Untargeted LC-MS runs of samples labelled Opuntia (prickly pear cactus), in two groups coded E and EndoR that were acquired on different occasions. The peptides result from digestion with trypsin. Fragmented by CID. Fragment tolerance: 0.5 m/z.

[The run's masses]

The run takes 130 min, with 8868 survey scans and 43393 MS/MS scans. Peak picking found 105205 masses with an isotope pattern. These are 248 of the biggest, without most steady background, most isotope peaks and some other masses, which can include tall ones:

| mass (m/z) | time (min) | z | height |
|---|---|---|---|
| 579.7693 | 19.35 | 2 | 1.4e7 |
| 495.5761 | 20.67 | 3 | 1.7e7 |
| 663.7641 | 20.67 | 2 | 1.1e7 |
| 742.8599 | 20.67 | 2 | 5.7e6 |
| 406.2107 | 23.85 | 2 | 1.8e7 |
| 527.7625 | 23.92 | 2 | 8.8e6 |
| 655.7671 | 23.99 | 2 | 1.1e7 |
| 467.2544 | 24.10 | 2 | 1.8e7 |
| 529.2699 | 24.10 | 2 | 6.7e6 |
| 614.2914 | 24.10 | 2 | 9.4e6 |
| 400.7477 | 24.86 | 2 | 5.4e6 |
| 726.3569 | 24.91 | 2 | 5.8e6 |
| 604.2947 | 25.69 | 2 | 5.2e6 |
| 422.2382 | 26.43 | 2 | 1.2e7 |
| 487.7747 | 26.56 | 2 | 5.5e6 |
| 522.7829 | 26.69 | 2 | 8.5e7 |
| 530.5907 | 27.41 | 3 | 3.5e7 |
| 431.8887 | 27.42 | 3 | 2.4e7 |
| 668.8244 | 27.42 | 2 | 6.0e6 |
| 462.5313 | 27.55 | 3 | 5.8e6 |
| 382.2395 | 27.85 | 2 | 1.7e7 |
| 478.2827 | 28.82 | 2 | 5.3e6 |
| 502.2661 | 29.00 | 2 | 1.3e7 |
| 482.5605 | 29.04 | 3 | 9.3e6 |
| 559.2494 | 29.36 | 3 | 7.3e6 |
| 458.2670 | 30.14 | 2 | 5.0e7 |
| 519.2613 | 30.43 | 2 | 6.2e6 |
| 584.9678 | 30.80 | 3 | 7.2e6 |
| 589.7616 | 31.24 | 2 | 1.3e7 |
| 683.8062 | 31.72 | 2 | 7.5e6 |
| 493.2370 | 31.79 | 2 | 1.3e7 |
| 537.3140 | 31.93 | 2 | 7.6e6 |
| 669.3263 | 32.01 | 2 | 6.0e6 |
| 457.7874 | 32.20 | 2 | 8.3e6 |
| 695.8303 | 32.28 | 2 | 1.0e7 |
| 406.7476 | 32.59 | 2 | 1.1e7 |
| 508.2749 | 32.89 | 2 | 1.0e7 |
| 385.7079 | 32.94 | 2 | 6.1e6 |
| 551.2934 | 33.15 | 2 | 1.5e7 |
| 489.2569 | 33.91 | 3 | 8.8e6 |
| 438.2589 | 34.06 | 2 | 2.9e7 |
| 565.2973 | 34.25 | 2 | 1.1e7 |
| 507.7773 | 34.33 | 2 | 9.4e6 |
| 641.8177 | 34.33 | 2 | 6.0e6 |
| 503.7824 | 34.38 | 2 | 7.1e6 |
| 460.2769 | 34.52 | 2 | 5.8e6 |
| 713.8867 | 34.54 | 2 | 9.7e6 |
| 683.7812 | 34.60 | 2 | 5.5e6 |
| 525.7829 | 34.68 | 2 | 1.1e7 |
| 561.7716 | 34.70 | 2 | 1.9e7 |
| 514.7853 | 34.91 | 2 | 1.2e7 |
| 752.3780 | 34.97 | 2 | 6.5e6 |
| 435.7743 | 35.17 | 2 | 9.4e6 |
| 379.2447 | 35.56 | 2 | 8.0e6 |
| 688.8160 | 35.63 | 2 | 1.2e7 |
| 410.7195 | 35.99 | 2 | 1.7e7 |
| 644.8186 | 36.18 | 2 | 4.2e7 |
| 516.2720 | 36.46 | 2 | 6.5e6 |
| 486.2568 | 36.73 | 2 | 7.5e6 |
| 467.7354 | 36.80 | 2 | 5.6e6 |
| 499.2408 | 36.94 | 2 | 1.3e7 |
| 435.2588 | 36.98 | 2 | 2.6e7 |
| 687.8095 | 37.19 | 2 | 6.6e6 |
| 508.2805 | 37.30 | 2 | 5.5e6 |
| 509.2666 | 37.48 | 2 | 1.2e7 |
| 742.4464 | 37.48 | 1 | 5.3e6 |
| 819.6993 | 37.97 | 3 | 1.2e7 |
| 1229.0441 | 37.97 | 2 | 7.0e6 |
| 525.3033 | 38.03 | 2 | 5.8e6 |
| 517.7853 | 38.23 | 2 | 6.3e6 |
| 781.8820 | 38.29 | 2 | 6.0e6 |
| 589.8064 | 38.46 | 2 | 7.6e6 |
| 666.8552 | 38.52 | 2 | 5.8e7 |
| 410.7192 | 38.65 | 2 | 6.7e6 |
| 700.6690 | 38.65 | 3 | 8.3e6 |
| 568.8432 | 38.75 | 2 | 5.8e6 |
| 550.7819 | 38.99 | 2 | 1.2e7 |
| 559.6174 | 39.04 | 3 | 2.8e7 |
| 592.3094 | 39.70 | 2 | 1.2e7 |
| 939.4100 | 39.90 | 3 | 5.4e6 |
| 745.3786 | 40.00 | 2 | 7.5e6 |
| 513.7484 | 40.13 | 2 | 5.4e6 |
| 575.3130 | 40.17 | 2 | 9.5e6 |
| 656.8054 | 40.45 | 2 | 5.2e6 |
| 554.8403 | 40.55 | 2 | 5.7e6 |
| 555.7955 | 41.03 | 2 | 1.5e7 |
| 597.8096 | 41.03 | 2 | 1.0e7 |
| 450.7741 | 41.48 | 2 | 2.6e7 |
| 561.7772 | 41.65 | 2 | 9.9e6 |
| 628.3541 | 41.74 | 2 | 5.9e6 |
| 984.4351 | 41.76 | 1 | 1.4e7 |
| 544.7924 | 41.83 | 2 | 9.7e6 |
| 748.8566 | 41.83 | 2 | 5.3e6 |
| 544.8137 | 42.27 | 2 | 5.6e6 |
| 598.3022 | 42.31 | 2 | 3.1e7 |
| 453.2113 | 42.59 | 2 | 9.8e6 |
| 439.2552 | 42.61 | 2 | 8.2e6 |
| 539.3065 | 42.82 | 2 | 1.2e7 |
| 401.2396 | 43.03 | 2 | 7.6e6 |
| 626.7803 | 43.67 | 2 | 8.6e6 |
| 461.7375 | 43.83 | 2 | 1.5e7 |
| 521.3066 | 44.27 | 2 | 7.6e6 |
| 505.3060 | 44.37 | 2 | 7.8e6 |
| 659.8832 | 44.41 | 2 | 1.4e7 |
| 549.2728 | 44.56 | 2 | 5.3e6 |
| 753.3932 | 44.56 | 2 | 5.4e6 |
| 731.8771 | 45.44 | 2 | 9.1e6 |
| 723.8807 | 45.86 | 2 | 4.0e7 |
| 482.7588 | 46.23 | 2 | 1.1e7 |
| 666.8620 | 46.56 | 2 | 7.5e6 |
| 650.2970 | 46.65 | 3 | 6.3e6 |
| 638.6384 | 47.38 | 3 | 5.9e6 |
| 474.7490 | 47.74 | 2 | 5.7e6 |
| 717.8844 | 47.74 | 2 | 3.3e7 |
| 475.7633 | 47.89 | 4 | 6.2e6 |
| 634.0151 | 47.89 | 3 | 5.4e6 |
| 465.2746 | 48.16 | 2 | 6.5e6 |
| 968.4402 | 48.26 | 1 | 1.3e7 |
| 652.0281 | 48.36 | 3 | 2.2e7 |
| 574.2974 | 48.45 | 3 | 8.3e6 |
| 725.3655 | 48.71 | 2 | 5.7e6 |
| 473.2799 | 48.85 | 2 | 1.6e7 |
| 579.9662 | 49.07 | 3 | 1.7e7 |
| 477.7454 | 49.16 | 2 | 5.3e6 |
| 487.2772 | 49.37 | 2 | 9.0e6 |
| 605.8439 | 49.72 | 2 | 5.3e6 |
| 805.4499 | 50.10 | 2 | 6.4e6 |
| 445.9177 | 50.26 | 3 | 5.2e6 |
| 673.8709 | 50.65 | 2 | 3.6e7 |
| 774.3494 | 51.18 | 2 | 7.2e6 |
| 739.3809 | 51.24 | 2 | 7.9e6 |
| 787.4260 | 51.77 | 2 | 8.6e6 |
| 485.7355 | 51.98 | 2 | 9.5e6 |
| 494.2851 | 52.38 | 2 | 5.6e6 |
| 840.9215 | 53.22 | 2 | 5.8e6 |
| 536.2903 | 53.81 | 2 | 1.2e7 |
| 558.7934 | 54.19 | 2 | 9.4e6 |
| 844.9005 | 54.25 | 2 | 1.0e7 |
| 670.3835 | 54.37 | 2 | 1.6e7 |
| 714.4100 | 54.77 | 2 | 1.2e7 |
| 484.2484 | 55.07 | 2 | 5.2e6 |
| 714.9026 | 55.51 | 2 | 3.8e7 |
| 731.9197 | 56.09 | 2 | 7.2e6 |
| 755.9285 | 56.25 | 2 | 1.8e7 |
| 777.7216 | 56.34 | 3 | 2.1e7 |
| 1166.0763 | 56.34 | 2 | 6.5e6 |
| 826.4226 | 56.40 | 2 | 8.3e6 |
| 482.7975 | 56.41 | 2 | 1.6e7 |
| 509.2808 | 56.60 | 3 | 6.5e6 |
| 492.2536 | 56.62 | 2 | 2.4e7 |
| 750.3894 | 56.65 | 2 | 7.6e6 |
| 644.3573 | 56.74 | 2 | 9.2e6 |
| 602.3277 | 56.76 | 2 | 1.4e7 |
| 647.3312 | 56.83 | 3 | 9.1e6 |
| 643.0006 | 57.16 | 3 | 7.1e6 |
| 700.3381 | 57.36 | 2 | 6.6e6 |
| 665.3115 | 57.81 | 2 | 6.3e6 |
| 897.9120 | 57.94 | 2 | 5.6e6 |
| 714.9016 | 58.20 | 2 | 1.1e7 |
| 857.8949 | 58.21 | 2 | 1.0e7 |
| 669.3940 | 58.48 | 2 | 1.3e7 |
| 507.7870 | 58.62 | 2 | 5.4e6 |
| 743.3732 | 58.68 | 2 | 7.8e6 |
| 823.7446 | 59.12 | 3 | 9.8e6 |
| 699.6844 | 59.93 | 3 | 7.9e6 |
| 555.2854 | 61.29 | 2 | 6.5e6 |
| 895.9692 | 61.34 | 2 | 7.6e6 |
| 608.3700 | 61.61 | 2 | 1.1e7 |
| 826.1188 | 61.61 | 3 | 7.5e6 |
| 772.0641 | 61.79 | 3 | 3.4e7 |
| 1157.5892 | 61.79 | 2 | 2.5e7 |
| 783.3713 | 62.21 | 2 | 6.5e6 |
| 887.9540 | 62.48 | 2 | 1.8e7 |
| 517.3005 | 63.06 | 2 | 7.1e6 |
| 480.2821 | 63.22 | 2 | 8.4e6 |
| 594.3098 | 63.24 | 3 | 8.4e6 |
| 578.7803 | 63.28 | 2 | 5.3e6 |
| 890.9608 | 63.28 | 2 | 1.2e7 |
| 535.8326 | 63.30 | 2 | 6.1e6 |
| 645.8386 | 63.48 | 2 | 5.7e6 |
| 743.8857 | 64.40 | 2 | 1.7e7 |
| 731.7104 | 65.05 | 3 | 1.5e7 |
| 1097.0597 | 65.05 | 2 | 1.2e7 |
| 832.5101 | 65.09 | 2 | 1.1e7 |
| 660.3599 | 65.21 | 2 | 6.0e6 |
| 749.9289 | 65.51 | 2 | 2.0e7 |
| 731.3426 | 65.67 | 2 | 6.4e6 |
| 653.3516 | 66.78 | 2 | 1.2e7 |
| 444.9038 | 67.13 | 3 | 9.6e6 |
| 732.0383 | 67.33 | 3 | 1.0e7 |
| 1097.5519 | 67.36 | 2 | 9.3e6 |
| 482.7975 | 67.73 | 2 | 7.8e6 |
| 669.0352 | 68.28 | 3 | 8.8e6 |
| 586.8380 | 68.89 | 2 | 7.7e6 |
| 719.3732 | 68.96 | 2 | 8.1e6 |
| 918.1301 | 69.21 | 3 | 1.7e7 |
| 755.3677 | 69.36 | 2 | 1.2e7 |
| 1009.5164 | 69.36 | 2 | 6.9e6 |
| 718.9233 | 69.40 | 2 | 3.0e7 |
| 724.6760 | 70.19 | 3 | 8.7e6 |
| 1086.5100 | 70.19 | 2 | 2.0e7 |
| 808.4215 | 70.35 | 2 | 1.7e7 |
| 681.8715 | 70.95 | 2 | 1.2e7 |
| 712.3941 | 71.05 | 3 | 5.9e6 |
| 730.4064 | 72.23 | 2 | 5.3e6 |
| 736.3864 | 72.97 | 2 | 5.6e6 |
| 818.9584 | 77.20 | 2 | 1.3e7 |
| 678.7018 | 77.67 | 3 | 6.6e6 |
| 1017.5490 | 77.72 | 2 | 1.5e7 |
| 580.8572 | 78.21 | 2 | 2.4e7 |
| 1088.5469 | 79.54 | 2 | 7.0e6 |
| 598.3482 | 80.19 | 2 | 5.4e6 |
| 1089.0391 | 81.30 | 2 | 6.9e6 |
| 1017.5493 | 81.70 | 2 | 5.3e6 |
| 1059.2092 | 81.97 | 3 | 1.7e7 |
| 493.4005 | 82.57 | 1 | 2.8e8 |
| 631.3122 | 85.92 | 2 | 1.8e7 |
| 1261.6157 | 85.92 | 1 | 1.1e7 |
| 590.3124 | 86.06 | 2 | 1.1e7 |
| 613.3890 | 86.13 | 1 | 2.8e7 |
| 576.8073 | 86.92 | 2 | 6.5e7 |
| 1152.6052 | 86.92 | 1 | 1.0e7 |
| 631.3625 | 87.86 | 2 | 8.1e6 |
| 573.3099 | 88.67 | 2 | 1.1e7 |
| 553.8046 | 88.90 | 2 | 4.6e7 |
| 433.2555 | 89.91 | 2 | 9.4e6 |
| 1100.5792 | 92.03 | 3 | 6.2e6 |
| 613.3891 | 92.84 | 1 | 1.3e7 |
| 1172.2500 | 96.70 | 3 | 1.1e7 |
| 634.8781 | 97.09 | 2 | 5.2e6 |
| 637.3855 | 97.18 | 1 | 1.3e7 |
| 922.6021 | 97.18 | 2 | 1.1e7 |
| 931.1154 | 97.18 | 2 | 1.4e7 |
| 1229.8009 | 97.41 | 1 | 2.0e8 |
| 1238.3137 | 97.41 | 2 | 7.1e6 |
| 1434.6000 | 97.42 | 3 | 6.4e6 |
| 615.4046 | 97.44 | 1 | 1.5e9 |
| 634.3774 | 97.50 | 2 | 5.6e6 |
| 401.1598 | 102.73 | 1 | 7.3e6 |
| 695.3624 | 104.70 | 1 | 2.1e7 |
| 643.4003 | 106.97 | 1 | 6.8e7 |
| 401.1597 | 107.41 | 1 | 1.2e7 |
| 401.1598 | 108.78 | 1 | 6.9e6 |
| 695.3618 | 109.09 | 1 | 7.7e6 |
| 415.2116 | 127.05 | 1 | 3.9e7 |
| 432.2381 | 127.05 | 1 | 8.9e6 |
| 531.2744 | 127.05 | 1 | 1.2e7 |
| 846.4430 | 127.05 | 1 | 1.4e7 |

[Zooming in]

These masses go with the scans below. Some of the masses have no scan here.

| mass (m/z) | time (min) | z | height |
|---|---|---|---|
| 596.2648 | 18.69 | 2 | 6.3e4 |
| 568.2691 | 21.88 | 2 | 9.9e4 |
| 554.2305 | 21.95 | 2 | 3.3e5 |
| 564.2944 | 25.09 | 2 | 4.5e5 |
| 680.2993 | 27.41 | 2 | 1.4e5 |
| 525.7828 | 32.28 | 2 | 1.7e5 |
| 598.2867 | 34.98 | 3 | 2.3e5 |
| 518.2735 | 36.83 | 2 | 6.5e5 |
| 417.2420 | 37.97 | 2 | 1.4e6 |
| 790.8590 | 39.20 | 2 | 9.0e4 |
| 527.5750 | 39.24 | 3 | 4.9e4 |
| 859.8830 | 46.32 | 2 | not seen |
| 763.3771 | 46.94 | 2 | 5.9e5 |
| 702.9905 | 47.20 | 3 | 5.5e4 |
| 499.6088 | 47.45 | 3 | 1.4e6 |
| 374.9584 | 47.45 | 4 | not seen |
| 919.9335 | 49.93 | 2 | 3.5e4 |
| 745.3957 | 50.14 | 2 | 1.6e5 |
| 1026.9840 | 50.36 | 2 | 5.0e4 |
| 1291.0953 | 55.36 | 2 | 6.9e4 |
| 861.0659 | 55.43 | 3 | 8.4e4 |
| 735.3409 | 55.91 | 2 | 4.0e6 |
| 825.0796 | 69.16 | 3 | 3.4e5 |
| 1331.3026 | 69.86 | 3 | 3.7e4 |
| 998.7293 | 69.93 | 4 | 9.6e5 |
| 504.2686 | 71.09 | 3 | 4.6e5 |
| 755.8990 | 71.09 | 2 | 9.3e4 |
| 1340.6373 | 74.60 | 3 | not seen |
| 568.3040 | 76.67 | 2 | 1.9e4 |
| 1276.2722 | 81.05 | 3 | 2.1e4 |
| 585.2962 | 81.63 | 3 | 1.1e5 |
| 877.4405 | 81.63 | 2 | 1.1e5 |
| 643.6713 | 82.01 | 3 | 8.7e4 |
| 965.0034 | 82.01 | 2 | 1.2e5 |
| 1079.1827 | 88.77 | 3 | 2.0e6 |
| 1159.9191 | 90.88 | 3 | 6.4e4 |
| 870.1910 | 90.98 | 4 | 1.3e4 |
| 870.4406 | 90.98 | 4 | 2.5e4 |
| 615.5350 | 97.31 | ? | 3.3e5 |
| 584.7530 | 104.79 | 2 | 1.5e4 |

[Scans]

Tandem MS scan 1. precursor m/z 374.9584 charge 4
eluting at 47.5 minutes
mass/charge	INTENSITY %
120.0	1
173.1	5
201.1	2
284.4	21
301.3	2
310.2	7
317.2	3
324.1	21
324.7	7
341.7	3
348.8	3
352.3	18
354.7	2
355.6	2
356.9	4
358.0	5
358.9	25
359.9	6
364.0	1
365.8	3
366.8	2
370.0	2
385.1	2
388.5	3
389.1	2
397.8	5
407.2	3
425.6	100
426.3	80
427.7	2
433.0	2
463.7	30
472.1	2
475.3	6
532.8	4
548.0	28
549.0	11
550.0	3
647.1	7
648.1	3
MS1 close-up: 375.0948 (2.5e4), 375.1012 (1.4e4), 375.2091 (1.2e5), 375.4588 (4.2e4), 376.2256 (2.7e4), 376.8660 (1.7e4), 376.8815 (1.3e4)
Sequences that fit:
1. RFEDVFVDTLKK	90%
Peak identities:
352.3: y(6)(2+)
425.6: y(7)(2+)
284.4: y(7)(3+)
475.3: y(8)(2+)
532.8: y(9)(2+)
548.0: b(4)
324.1: b(5)(2+)
397.8: b(6)(2+)
549.0: b(4) isotope

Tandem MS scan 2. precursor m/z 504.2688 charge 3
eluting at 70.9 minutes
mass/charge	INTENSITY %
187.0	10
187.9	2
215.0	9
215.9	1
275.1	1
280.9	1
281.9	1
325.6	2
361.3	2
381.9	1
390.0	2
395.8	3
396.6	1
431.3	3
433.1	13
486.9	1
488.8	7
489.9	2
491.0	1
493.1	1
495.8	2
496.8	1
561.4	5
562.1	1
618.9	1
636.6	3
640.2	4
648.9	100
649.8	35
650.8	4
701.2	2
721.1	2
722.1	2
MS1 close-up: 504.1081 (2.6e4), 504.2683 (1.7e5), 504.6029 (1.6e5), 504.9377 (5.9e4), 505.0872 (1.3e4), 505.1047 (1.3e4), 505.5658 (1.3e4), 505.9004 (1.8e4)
Sequences that fit:
1. DVPDHLLAFLDQK	90%
Peak identities:
325.6: y(5)(2+)
648.9: y(11)(2+)
433.1: y(11)(3+)
215.0: b(2)
395.8: b(7)(2+)
431.3: b(8)(2+)
561.4: b(10)(2+)
495.8: b(9)-H2O(2+)
187.0: a(2)

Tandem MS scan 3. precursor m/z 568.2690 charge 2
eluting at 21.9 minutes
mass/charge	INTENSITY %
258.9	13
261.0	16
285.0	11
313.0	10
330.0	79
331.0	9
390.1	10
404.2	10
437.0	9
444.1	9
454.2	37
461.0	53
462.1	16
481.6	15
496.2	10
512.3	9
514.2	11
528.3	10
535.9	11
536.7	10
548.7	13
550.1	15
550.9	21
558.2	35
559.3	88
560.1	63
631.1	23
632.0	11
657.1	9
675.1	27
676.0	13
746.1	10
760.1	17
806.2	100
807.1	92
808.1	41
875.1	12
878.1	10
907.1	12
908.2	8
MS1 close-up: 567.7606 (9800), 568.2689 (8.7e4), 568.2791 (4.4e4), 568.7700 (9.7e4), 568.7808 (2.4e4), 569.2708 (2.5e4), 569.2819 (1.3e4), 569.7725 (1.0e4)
Sequences that fit:
1. LDM[Oxidation]EAVAENK	99%
Peak identities:
261.0: y(2)
390.1: y(3)
461.0: y(4)
560.1: y(5)
631.1: y(6)
760.1: y(7)
454.2: y(8)(2+)
675.1: b(6)
746.1: b(7)
875.1: b(8)
444.1: y(4)-NH3
657.1: b(6)-H2O
559.3: precursor-H2O(2+)
462.1: y(4) isotope
632.0: y(6) isotope
676.0: b(6) isotope

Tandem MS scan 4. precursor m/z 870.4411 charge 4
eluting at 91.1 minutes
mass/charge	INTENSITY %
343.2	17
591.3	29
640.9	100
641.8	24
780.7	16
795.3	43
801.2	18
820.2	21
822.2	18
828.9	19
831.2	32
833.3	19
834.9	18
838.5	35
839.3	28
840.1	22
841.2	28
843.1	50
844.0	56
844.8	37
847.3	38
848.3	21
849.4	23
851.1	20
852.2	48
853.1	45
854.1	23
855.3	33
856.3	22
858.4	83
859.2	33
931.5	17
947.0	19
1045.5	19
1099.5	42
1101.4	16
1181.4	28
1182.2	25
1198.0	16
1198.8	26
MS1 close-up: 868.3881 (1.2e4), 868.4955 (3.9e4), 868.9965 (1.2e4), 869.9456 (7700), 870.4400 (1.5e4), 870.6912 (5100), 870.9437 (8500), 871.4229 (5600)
Sequences that fit:
1. YRPGVPILSVVVPVLSTDSFDWTC[Carbamidomethyl]TDETPAR at M+1	90%
Peak identities:
343.2: y(3)
851.1: y(14)(2+)
1099.5: y(19)(2+)
1198.8: y(21)(2+)
591.3: b(11)(2+)
640.9: b(12)(2+)
795.3: b(15)(2+)
947.0: b(18)(2+)
931.5: y(8)-H2O

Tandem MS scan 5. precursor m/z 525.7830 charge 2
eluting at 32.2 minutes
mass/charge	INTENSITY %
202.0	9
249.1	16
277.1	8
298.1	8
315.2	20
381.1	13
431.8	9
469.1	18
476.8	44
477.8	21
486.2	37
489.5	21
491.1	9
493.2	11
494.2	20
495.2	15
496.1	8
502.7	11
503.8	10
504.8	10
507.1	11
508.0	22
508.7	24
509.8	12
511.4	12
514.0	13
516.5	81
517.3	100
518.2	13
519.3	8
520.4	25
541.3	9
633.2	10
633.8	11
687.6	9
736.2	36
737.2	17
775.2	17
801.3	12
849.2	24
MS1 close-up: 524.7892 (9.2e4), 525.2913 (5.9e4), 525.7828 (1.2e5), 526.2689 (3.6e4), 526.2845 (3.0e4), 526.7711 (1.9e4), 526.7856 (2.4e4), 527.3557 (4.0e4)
Sequences that fit:
1. NSLNQLYAK	99%
Peak identities:
381.1: y(3)
494.2: y(4)
736.2: y(6)
849.2: y(7)
202.0: b(2)
315.2: b(3)
298.1: b(3)-NH3
516.5: precursor-H2O(2+)
737.2: y(6) isotope

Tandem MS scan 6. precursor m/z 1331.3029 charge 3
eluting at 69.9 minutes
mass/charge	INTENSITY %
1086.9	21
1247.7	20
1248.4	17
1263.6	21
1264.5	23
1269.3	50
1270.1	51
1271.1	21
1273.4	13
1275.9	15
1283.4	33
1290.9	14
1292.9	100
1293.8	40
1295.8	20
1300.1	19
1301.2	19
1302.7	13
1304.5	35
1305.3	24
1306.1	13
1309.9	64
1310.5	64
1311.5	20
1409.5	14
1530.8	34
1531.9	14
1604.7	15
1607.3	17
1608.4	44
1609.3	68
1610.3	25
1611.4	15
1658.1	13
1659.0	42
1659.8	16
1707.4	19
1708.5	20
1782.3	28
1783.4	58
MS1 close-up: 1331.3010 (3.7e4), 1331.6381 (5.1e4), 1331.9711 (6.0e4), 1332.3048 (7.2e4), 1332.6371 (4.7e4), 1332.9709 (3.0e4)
Sequences that fit:
1. DAPM[Oxidation]FVVGVNEHEYKPDLDIVSNASC[Carbamidomethyl]TTNC[Carbamidomethyl]LAPLAK	90%
Peak identities:
1409.5: y(25)(2+)
1530.8: y(27)(2+)
1269.3: y(34)(3+)
1604.7: b(14)
1086.9: b(19)(2+)

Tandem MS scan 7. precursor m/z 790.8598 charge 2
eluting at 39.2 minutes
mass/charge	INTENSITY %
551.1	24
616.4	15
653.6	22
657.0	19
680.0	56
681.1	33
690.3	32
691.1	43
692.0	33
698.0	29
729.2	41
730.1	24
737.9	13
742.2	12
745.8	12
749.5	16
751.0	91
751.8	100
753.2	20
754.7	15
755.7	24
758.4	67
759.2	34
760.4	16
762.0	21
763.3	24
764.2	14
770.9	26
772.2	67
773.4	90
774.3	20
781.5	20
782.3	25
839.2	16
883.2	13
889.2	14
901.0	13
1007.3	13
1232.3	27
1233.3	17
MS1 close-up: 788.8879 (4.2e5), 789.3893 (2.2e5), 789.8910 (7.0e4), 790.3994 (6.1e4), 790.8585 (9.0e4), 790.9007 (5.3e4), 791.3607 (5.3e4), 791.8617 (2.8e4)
Sequences that fit:
1. EEEADTLIEQM[Oxidation]TR	90%
Peak identities:
551.1: y(4)
680.0: y(5)
681.1: y(5) isotope

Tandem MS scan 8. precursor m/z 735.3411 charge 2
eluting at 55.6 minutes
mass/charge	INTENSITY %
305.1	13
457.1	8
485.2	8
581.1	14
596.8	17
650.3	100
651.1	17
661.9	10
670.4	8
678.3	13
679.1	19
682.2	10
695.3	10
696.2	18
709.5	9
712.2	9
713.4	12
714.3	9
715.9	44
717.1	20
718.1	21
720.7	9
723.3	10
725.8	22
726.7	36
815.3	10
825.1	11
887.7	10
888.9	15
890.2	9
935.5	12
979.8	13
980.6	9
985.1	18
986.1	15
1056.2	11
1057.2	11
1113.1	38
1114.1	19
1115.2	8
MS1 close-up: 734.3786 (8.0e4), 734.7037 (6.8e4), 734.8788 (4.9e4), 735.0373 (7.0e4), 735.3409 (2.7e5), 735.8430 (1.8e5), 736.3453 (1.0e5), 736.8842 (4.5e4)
Sequences that fit:
1. IGWGAC[Carbamidomethyl]EDYLTGK	99%
Peak identities:
305.1: y(3)
581.1: y(5)
696.2: y(6)
825.1: y(7)
985.1: y(8)
1056.2: y(9)
1113.1: y(10)
650.3: y(11)(2+)
485.2: b(5)
457.1: a(5)
679.1: y(6)-NH3 or y(12)(2+)
1114.1: y(10) isotope

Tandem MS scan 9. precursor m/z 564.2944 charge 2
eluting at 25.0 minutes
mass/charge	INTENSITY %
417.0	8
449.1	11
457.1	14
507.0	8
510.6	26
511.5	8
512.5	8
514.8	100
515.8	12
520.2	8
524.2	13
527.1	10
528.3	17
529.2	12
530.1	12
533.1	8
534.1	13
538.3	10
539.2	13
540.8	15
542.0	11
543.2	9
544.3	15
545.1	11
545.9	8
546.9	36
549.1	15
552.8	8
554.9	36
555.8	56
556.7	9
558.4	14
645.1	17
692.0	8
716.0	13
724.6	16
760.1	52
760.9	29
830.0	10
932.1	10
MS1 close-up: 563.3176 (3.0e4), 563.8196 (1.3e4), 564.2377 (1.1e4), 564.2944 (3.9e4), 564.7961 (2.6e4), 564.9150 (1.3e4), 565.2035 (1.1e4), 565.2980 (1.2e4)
Sequences that fit:
1. VPTNADINAGR	99%
Peak identities:
417.0: y(4)
645.1: y(6)
716.0: y(7)
514.8: y(10)(2+)
554.9: precursor-H2O(2+)

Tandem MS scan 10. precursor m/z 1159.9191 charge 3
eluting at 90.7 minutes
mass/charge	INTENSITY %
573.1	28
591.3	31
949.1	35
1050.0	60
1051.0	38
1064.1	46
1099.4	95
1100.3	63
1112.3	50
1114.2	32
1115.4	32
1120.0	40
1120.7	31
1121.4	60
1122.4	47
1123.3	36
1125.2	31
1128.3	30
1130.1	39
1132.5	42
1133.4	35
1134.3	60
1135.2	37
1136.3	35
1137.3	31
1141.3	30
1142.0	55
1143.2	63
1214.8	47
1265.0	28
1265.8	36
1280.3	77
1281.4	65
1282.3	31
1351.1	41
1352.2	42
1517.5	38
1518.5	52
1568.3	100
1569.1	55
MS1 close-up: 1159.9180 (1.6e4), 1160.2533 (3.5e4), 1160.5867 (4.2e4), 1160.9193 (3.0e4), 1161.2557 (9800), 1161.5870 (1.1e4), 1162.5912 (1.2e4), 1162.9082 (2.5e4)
Sequences that fit:
1. YRPGVPILSVVVPVLSTDSFDWTC[Carbamidomethyl]TDETPAR	90%
Peak identities:
949.1: y(8)
1050.0: y(9)
1351.1: y(11)
1099.4: y(19)(2+)
591.3: b(11)(2+)
1280.3: b(12)
1064.1: b(20)(2+)
1121.4: b(21)(2+)
1214.8: b(22)(2+)
1265.0: b(23)(2+)
1517.5: b(27)(2+)
573.1: y(5) or b(5)
1051.0: y(9) isotope
1281.4: b(12) isotope
1352.2: y(11) isotope

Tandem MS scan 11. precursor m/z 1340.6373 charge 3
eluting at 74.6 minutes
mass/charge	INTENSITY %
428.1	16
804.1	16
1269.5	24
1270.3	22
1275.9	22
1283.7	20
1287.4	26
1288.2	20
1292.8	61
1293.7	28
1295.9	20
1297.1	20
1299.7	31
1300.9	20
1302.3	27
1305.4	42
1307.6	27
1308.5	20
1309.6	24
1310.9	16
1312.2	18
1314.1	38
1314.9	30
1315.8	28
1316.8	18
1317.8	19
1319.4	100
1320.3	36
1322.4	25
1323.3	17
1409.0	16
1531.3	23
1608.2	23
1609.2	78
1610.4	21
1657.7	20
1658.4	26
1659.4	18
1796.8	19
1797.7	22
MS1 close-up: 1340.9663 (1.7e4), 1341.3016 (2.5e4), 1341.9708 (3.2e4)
Sequences that fit:
1. [Formyl]-DAPM[Oxidation]FVVGVNEHEYKPDLDIVSNASC[Carbamidomethyl]TTNC[Carbamidomethyl]LAPLAK	30%
Peak identities:
428.1: y(4)
1275.9: y(23)(2+)
1409.0: y(25)(2+)
1609.2: y(29)(2+)
1658.4: y(30)(2+)
1269.5: y(34)(3+)
1307.6: b(23)(2+)
1796.8: b(32)(2+)
1317.8: y(12)-H2O

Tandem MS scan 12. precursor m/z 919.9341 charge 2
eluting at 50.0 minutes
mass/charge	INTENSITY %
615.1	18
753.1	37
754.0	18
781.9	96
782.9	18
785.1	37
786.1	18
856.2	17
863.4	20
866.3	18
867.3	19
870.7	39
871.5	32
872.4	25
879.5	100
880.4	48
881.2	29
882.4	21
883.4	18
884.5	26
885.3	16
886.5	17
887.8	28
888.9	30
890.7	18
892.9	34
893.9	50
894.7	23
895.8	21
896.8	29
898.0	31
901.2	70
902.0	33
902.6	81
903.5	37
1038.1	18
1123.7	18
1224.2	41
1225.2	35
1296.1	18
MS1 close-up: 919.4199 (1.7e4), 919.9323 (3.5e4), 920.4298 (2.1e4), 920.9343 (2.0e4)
Sequences that fit:
1. IYGPIAGEDYDDNQLR	90%
Peak identities:
1224.2: y(10)
781.9: y(14)(2+)
863.4: y(15)(2+)
615.1: b(6)
1225.2: y(10) isotope

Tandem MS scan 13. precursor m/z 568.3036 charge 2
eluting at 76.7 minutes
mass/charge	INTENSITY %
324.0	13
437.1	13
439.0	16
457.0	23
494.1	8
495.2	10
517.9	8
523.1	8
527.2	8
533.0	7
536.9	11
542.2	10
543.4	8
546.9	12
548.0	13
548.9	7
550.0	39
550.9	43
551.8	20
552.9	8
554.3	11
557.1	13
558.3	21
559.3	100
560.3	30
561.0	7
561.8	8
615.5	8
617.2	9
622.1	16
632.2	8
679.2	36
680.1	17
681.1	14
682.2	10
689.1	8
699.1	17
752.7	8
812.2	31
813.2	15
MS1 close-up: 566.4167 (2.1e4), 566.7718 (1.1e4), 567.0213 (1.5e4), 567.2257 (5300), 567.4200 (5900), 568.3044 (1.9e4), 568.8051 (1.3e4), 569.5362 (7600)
Sequences that fit:
1. GTGLGAEIIGTF	30%
Peak identities:
324.0: y(3)
437.1: y(4)
550.0: y(5)
679.2: y(6)
457.0: b(6)
699.1: b(8)
812.2: b(9)
439.0: b(6)-H2O
559.3: precursor-H2O(2+)
680.1: y(6) isotope
813.2: b(9) isotope

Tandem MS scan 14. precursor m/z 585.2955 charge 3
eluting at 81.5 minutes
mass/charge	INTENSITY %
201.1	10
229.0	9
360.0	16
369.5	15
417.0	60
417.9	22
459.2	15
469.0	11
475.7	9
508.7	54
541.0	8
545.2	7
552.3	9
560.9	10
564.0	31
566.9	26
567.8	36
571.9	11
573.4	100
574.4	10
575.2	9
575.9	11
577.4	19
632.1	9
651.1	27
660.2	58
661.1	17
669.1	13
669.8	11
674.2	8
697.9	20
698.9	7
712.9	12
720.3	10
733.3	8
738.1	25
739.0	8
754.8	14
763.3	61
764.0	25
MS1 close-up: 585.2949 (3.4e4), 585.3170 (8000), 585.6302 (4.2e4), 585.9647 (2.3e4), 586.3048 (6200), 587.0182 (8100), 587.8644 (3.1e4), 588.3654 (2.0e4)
Sequences that fit:
1. DLSSSLSQVVSSFGANR	99%
Peak identities:
360.0: y(3)
417.0: y(4)
564.0: y(5)
651.1: y(6)
738.1: y(7)
369.5: y(7)(2+)
763.3: y(15)(2+)
229.0: b(2)
459.2: b(9)(2+)
508.7: b(10)(2+)
552.3: b(11)(2+)
669.1: b(13)(2+)
697.9: b(14)(2+)
733.3: b(15)(2+)
660.2: b(13)-H2O(2+)
720.3: y(14)(2+) or y(7)-H2O
417.9: y(4) isotope
739.0: y(7) isotope

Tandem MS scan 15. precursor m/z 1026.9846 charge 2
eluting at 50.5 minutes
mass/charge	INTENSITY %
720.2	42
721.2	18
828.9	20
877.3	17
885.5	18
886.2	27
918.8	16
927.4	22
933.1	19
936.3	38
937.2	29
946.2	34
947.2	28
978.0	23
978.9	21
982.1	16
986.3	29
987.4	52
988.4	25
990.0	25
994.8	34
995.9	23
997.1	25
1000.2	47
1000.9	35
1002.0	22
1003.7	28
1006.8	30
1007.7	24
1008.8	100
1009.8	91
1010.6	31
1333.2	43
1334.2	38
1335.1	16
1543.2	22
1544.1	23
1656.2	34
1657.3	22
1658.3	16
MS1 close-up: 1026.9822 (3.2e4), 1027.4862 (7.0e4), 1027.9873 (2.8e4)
Sequences that fit:
1. IYESHVGM[Oxidation]SSPEPIINTY	65%
Peak identities:
720.2: y(6)
946.2: y(8)
933.1: b(8)
1333.2: b(12)
828.9: b(15)(2+)
936.3: b(17)(2+)
721.2: y(6) isotope
1334.2: b(12) isotope

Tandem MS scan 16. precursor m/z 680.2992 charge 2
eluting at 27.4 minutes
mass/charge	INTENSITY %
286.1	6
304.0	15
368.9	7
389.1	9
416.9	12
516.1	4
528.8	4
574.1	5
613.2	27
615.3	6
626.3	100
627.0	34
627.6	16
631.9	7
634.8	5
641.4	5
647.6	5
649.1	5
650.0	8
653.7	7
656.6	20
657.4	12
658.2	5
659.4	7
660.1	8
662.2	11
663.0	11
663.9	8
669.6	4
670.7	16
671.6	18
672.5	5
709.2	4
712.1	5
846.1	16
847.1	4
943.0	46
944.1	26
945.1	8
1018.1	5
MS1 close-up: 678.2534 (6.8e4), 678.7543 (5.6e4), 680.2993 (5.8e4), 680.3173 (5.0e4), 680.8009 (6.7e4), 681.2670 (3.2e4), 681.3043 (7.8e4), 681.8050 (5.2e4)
Sequences that fit:
1. TSDLPDEGDDAPK	40%
Peak identities:
846.1: y(8)
943.0: y(9)
528.8: y(10)(2+)
304.0: b(3)
416.9: b(4)
286.1: b(3)-H2O
389.1: a(4)
847.1: y(8) isotope
944.1: y(9) isotope

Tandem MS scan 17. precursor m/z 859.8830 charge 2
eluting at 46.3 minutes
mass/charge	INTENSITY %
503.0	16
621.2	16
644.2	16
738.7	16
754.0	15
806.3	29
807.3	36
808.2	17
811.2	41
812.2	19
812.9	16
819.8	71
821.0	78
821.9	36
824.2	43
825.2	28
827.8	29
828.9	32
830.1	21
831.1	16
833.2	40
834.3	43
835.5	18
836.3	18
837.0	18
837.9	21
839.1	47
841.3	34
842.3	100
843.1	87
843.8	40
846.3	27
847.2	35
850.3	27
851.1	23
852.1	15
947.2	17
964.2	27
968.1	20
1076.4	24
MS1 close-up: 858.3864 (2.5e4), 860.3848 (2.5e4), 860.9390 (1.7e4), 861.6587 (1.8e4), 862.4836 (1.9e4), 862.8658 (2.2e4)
Sequences that fit: none found

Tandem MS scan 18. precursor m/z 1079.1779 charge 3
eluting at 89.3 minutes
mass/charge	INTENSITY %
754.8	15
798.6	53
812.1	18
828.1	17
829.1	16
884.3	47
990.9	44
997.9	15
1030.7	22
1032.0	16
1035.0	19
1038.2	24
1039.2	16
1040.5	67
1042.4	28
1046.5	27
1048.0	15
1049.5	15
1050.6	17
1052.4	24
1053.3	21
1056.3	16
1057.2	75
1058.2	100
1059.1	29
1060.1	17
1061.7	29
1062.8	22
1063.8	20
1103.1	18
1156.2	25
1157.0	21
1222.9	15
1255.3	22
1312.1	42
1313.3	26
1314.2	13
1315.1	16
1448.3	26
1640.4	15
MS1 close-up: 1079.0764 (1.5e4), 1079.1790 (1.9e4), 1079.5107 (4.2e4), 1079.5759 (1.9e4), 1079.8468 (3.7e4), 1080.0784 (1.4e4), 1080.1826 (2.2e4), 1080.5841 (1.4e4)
Sequences that fit:
1. NVDNFFAEN[Deamidated]EQLAFSPGVVVPGIYYSDDK	20%
2. NVDN[Deamidated]FFAENEQLAFSPGVVVPGIYYSDDK	15%
3. N[Deamidated]VDNFFAENEQLAFSPGVVVPGIYYSDDK	15%
The fragments leave the site open.
Peak identities under the best match:
1057.2: y(9)
1156.2: y(10)
1255.3: y(11)
754.8: y(14)(2+)
798.6: y(15)(2+)
1640.4: b(14)
990.9: b(18)(2+)
1040.5: b(19)(2+)
1035.0: b(9)-NH3
1157.0: y(10) isotope

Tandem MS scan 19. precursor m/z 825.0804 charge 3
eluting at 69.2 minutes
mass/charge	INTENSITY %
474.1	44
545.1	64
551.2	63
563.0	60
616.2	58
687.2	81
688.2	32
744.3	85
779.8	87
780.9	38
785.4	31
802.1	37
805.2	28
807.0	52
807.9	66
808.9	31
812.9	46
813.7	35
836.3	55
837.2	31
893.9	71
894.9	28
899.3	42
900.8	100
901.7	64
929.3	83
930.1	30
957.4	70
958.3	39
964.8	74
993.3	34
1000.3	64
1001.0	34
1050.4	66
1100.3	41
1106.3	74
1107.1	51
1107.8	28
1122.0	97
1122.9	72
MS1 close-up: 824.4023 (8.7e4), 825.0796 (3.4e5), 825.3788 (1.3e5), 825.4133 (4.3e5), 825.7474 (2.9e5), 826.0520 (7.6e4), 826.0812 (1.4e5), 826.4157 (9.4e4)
Sequences that fit:
1. TEEEAIELANDTHYGLAAAVLSR	99%
Peak identities:
474.1: y(4)
545.1: y(5)
616.2: y(6)
687.2: y(7)
744.3: y(14)(2+)
779.8: y(15)(2+)
836.3: y(16)(2+)
900.8: y(17)(2+)
957.4: y(18)(2+)
993.3: y(19)(2+)
1122.0: y(21)(2+)
1100.3: b(10)
893.9: b(16)(2+)
929.3: b(17)(2+)
964.8: b(18)(2+)
1000.3: b(19)(2+)
1106.3: b(21)(2+)
688.2: y(7) isotope

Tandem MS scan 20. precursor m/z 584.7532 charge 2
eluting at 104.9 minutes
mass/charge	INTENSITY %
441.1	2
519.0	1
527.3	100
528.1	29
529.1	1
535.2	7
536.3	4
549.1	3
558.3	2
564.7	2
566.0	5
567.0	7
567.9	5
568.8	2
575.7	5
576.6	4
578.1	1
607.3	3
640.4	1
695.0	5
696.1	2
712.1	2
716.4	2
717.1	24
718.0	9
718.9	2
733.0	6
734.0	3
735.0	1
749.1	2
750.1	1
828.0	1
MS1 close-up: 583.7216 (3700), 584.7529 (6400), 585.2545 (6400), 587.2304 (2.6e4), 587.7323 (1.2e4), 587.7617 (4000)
Sequences that fit: no confident match

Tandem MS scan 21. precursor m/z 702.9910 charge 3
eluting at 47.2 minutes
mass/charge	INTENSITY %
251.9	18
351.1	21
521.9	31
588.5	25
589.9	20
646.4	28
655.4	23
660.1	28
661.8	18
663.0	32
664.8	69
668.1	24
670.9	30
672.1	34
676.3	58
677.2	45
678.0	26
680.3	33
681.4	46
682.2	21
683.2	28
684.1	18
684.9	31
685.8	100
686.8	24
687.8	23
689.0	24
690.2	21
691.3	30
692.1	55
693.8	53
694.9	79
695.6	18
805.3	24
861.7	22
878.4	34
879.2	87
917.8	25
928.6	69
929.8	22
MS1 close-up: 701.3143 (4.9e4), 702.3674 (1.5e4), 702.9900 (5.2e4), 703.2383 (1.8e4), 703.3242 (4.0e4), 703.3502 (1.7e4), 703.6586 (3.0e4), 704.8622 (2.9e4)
Sequences that fit:
1. NHVGFDSDSYLDLHGVGM[Oxidation]K	60%
Peak identities:
928.6: y(17)(2+)
251.9: b(2)
351.1: y(3) or b(3)
676.3: y(12)(2+) or b(12)(2+)
879.2: y(16)(2+) or b(16)(2+)

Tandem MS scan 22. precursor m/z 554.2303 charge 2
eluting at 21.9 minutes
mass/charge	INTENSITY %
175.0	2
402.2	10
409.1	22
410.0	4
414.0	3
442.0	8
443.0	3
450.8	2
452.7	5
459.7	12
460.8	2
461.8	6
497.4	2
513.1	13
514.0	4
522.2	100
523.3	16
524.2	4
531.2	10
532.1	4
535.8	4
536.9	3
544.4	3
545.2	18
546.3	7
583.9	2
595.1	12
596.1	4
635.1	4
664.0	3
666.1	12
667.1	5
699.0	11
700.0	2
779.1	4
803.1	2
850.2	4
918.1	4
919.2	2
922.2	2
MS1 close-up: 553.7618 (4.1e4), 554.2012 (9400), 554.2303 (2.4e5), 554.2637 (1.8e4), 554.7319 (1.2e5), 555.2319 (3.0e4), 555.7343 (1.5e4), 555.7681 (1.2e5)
Sequences that fit:
1. [Acetyl]-M[Oxidation]DHAADAYR	99%
Peak identities:
175.0: y(1)
409.1: y(3)
595.1: y(5)
666.1: y(6)
402.2: y(7)(2+)
918.1: y(8)
459.7: y(8)(2+)
442.0: b(3)
513.1: b(4)
583.9: b(5)
699.0: b(6)
414.0: a(3)
545.2: precursor-H2O(2+)
410.0: y(3) isotope
443.0: b(3) isotope
514.0: b(4) isotope
596.1: y(5) isotope
667.1: y(6) isotope
700.0: b(6) isotope
919.2: y(8) isotope

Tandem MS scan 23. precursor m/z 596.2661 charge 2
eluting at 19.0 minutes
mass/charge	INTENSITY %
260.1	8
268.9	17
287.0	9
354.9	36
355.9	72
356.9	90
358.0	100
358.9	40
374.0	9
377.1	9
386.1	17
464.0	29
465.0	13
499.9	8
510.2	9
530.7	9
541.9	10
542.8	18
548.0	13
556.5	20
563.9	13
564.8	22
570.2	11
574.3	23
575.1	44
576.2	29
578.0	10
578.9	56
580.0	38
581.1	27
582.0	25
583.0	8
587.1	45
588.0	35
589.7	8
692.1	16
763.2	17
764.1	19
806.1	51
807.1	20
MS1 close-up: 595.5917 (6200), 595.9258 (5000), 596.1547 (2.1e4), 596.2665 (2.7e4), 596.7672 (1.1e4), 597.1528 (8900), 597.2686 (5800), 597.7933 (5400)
Sequences that fit:
1. GDNVNVESSDR	99%
Peak identities:
377.1: y(3)
464.0: y(4)
692.1: y(6)
806.1: y(7)
510.2: y(9)(2+)
287.0: b(3)
386.1: b(4)
499.9: b(5)
268.9: b(3)-H2O
587.1: precursor-H2O(2+)
807.1: y(7) isotope

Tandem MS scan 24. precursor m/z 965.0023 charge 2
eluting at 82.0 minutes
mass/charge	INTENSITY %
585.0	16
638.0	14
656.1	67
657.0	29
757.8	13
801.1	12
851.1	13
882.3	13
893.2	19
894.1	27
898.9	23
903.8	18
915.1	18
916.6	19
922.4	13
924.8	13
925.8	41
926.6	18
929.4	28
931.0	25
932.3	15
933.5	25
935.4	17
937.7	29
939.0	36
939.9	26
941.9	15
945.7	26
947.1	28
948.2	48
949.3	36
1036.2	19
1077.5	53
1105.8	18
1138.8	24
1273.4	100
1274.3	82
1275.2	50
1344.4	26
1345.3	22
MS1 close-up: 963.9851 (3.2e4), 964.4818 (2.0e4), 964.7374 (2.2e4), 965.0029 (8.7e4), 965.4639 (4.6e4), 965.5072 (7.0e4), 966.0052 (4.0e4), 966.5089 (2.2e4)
Sequences that fit:
1. ALEEAAAPLVAFLQNEDK	60%
Peak identities:
893.2: y(7)
1273.4: y(11)
1344.4: y(12)
929.4: y(17)(2+)
585.0: b(6)
656.1: b(7)
1036.2: b(11)
638.0: b(7)-H2O
657.0: b(7) isotope
1274.3: y(11) isotope
1345.3: y(12) isotope

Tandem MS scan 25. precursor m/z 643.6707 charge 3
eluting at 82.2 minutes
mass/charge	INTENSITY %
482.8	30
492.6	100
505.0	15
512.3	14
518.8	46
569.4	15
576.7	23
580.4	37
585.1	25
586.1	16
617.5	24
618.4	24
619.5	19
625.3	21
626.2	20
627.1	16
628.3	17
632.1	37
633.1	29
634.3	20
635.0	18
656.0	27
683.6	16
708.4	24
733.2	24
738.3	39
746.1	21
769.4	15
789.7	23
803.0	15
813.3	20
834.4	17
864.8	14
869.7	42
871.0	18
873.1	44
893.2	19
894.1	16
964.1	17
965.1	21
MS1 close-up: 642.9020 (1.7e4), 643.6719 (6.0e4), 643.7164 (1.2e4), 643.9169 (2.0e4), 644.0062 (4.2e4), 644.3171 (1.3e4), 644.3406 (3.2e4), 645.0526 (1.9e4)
Sequences that fit:
1. ALEEAAAPLVAFLQNEDK	99%
Peak identities:
505.0: y(4)
746.1: y(6)
893.2: y(7)
964.1: y(8)
708.4: y(13)(2+)
873.1: y(16)(2+)
585.1: b(6)
656.0: b(7)
518.8: b(11)(2+)
834.4: b(16)(2+)

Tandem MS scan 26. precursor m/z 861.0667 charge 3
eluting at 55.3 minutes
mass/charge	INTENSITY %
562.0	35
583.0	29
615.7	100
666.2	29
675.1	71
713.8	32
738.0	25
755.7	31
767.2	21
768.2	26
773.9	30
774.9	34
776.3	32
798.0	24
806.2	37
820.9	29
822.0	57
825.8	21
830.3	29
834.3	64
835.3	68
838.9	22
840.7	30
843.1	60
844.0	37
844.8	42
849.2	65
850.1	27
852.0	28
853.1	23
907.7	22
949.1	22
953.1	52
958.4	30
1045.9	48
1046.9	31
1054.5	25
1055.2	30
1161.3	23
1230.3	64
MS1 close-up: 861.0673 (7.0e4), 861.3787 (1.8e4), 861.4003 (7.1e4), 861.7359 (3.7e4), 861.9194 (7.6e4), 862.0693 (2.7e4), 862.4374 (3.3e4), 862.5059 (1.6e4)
Sequences that fit:
1. DLDEPEDSNIQAVTTGETPYTSAK	90%
Peak identities:
666.2: y(6)
767.2: y(7)
1054.5: y(10)
1055.2: y(20)(2+)
713.8: b(13)(2+)
958.4: b(18)(2+)

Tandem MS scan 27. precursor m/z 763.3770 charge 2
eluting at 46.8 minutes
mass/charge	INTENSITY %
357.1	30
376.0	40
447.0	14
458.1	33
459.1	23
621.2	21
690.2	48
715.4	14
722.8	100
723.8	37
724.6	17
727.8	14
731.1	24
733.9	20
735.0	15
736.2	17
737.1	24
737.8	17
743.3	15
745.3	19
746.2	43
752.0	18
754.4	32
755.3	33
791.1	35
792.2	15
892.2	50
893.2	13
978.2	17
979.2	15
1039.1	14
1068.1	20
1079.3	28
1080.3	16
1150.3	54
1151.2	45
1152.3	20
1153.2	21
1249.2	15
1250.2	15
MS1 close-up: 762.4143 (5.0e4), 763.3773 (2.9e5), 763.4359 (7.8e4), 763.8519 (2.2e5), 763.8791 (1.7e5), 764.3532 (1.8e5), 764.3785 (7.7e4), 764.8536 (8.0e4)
Sequences that fit:
1. M[Oxidation]EVATDEIYTPIK	75%
2. M[Oxidation]EVATDELYTPIK	20%
These differ only by I and L, which have the same mass.
Peak identities under the best match:
357.1: y(3)
458.1: y(4)
621.2: y(5)
978.2: y(8)
1079.3: y(9)
1150.3: y(10)
690.2: y(12)(2+)
376.0: b(3)
447.0: b(4)
792.2: b(7)
754.4: precursor-H2O(2+)
1080.3: y(9) isotope
1151.2: y(10) isotope

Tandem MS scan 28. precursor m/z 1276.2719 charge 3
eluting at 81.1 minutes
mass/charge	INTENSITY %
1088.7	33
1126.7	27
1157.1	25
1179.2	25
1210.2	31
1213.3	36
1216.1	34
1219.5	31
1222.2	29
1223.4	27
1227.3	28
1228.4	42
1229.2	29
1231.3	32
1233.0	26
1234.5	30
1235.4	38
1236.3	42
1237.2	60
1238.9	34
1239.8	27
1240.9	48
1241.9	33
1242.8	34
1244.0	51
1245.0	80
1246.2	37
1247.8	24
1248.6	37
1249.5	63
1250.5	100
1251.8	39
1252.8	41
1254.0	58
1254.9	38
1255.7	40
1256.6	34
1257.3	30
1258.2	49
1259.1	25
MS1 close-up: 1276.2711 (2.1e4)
Sequences that fit:
1. WQAHGPLVSTVNPADNQPIAEVVEGSLEDYEEGM[Oxidation]K at M+1	25%
2. W[Oxidation]QAHGPLVSTVNPADNQPIAEVVEGSLEDYEEGMK at M+1	15%
The fragments leave the site open.
Peak identities under the best match: none made

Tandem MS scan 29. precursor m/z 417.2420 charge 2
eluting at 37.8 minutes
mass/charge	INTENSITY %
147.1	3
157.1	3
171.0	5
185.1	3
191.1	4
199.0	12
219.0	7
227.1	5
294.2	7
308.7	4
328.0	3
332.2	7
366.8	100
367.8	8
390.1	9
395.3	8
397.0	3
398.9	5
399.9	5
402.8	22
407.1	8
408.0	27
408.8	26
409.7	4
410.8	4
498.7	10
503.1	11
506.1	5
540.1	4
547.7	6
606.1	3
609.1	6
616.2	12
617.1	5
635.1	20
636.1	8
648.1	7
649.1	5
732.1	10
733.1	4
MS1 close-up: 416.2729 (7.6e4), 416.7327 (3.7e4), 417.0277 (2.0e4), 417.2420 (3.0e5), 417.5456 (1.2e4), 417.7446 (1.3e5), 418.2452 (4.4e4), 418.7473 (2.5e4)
Sequences that fit:
1. TPEVLFK	99%
Peak identities:
147.1: y(1)
294.2: y(2)
407.1: y(3)
506.1: y(4)
635.1: y(5)
732.1: y(6)
366.8: y(6)(2+)
199.0: b(2)
328.0: b(3)
540.1: b(5)
390.1: y(3)-NH3
171.0: a(2)
408.0: precursor-H2O(2+)
636.1: y(5) isotope
733.1: y(6) isotope

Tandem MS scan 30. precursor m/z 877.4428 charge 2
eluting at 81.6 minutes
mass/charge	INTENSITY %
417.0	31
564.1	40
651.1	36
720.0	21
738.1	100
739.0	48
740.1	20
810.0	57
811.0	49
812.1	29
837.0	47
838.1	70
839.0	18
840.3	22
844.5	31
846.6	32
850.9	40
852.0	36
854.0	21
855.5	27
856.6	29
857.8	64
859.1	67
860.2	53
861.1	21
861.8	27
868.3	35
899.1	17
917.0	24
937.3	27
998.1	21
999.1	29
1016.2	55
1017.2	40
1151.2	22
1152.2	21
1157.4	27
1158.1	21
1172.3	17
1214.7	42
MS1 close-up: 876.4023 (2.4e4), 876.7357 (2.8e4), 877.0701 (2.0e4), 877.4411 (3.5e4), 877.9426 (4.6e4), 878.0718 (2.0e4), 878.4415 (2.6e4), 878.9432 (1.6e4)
The same neutral mass as scan 14, in a different charge state and at about the same time. Shared peaks include scan 14's y(4), y(5), y(6) and y(7).
Sequences that fit:
1. DLSSSLSQVVSSFGANR	90%
Peak identities:
417.0: y(4)
564.1: y(5)
651.1: y(6)
738.1: y(7)
837.0: y(8)
1151.2: y(11)
917.0: b(9)
1016.2: b(10)
1172.3: b(12)-H2O
868.3: precursor-H2O(2+)
739.0: y(7) isotope
1017.2: b(10) isotope

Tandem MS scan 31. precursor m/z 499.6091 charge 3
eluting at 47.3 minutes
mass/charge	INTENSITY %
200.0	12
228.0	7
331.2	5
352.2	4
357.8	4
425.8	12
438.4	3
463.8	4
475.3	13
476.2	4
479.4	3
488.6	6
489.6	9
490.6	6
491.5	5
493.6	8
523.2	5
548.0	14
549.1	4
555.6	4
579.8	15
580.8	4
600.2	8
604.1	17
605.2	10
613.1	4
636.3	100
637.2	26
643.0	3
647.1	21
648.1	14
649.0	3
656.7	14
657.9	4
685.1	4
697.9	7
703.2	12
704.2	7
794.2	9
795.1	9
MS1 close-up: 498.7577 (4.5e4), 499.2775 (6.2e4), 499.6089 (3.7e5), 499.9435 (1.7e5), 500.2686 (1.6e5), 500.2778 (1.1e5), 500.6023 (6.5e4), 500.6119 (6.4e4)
The same neutral mass as scan 1, at another charge and at about the same time. Shared peaks include scan 1's b(4), y(6)(2+), y(7)(2+) and y(8)(2+).
Sequences that fit:
1. RFEDVFVDTLKK	99%
Peak identities:
604.1: y(5)
703.2: y(6)
352.2: y(6)(2+)
425.8: y(7)(2+)
475.3: y(8)(2+)
548.0: b(4)
647.1: b(5)
794.2: b(6)
493.6: precursor-H2O(3+)
549.1: b(4) isotope
704.2: y(6) isotope

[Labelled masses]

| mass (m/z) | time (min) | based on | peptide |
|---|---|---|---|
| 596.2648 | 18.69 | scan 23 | GDNVNVESSDR |
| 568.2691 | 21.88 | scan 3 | LDM[Oxidation]EAVAENK |
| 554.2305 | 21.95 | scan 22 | [Acetyl]-M[Oxidation]DHAADAYR |
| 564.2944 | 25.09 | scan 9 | VPTNADINAGR |
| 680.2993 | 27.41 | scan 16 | TSDLPDEGDDAPK (only a guess) |
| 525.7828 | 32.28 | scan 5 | NSLNQLYAK |
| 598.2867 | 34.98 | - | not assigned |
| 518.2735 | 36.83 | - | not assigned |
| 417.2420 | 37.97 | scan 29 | TPEVLFK |
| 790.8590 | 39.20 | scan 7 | EEEADTLIEQM[Oxidation]TR |
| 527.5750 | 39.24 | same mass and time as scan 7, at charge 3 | EEEADTLIEQM[Oxidation]TR |
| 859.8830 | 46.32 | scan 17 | not assigned |
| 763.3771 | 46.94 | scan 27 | M[Oxidation]EVATDEIYTPIK (I or L uncertain) |
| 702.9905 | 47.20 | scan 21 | NHVGFDSDSYLDLHGVGM[Oxidation]K (uncertain) |
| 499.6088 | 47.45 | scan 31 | RFEDVFVDTLKK |
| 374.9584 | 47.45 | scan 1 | RFEDVFVDTLKK |
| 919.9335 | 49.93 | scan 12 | IYGPIAGEDYDDNQLR |
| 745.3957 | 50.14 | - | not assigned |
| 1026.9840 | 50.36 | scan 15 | IYESHVGM[Oxidation]SSPEPIINTY (uncertain) |
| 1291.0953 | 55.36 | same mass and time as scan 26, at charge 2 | DLDEPEDSNIQAVTTGETPYTSAK |
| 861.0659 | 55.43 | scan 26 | DLDEPEDSNIQAVTTGETPYTSAK |
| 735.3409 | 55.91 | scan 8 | IGWGAC[Carbamidomethyl]EDYLTGK |
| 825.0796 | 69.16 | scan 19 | TEEEAIELANDTHYGLAAAVLSR |
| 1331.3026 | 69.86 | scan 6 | DAPM[Oxidation]FVVGVNEHEYKPDLDIVSNASC[Carbamidomethyl]TTNC[Carbamidomethyl]LAPLAK |
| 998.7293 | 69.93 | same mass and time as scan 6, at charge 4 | DAPM[Oxidation]FVVGVNEHEYKPDLDIVSNASC[Carbamidomethyl]TTNC[Carbamidomethyl]LAPLAK |
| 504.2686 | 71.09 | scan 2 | DVPDHLLAFLDQK |
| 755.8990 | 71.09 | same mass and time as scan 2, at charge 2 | DVPDHLLAFLDQK |
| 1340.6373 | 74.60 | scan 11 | [Formyl]-DAPM[Oxidation]FVVGVNEHEYKPDLDIVSNASC[Carbamidomethyl]TTNC[Carbamidomethyl]LAPLAK (only a guess) |
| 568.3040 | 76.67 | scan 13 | GTGLGAEIIGTF (only a guess) |
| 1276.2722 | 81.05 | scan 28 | WQAHGPLVSTVNPADNQPIAEVVEGSLEDYEEGM[Oxidation]K at M+1 (only a guess) |
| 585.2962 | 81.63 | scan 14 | DLSSSLSQVVSSFGANR |
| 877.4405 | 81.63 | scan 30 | DLSSSLSQVVSSFGANR |
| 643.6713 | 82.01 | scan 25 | ALEEAAAPLVAFLQNEDK |
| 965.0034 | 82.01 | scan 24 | ALEEAAAPLVAFLQNEDK (uncertain) |
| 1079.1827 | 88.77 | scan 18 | NVDNFFAEN[Deamidated]EQLAFSPGVVVPGIYYSDDK (only a guess) |
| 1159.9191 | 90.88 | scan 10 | YRPGVPILSVVVPVLSTDSFDWTC[Carbamidomethyl]TDETPAR |
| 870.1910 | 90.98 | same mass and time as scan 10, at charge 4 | YRPGVPILSVVVPVLSTDSFDWTC[Carbamidomethyl]TDETPAR |
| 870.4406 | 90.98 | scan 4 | YRPGVPILSVVVPVLSTDSFDWTC[Carbamidomethyl]TDETPAR at M+1 |
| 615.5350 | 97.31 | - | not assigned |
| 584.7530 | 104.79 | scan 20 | not assigned |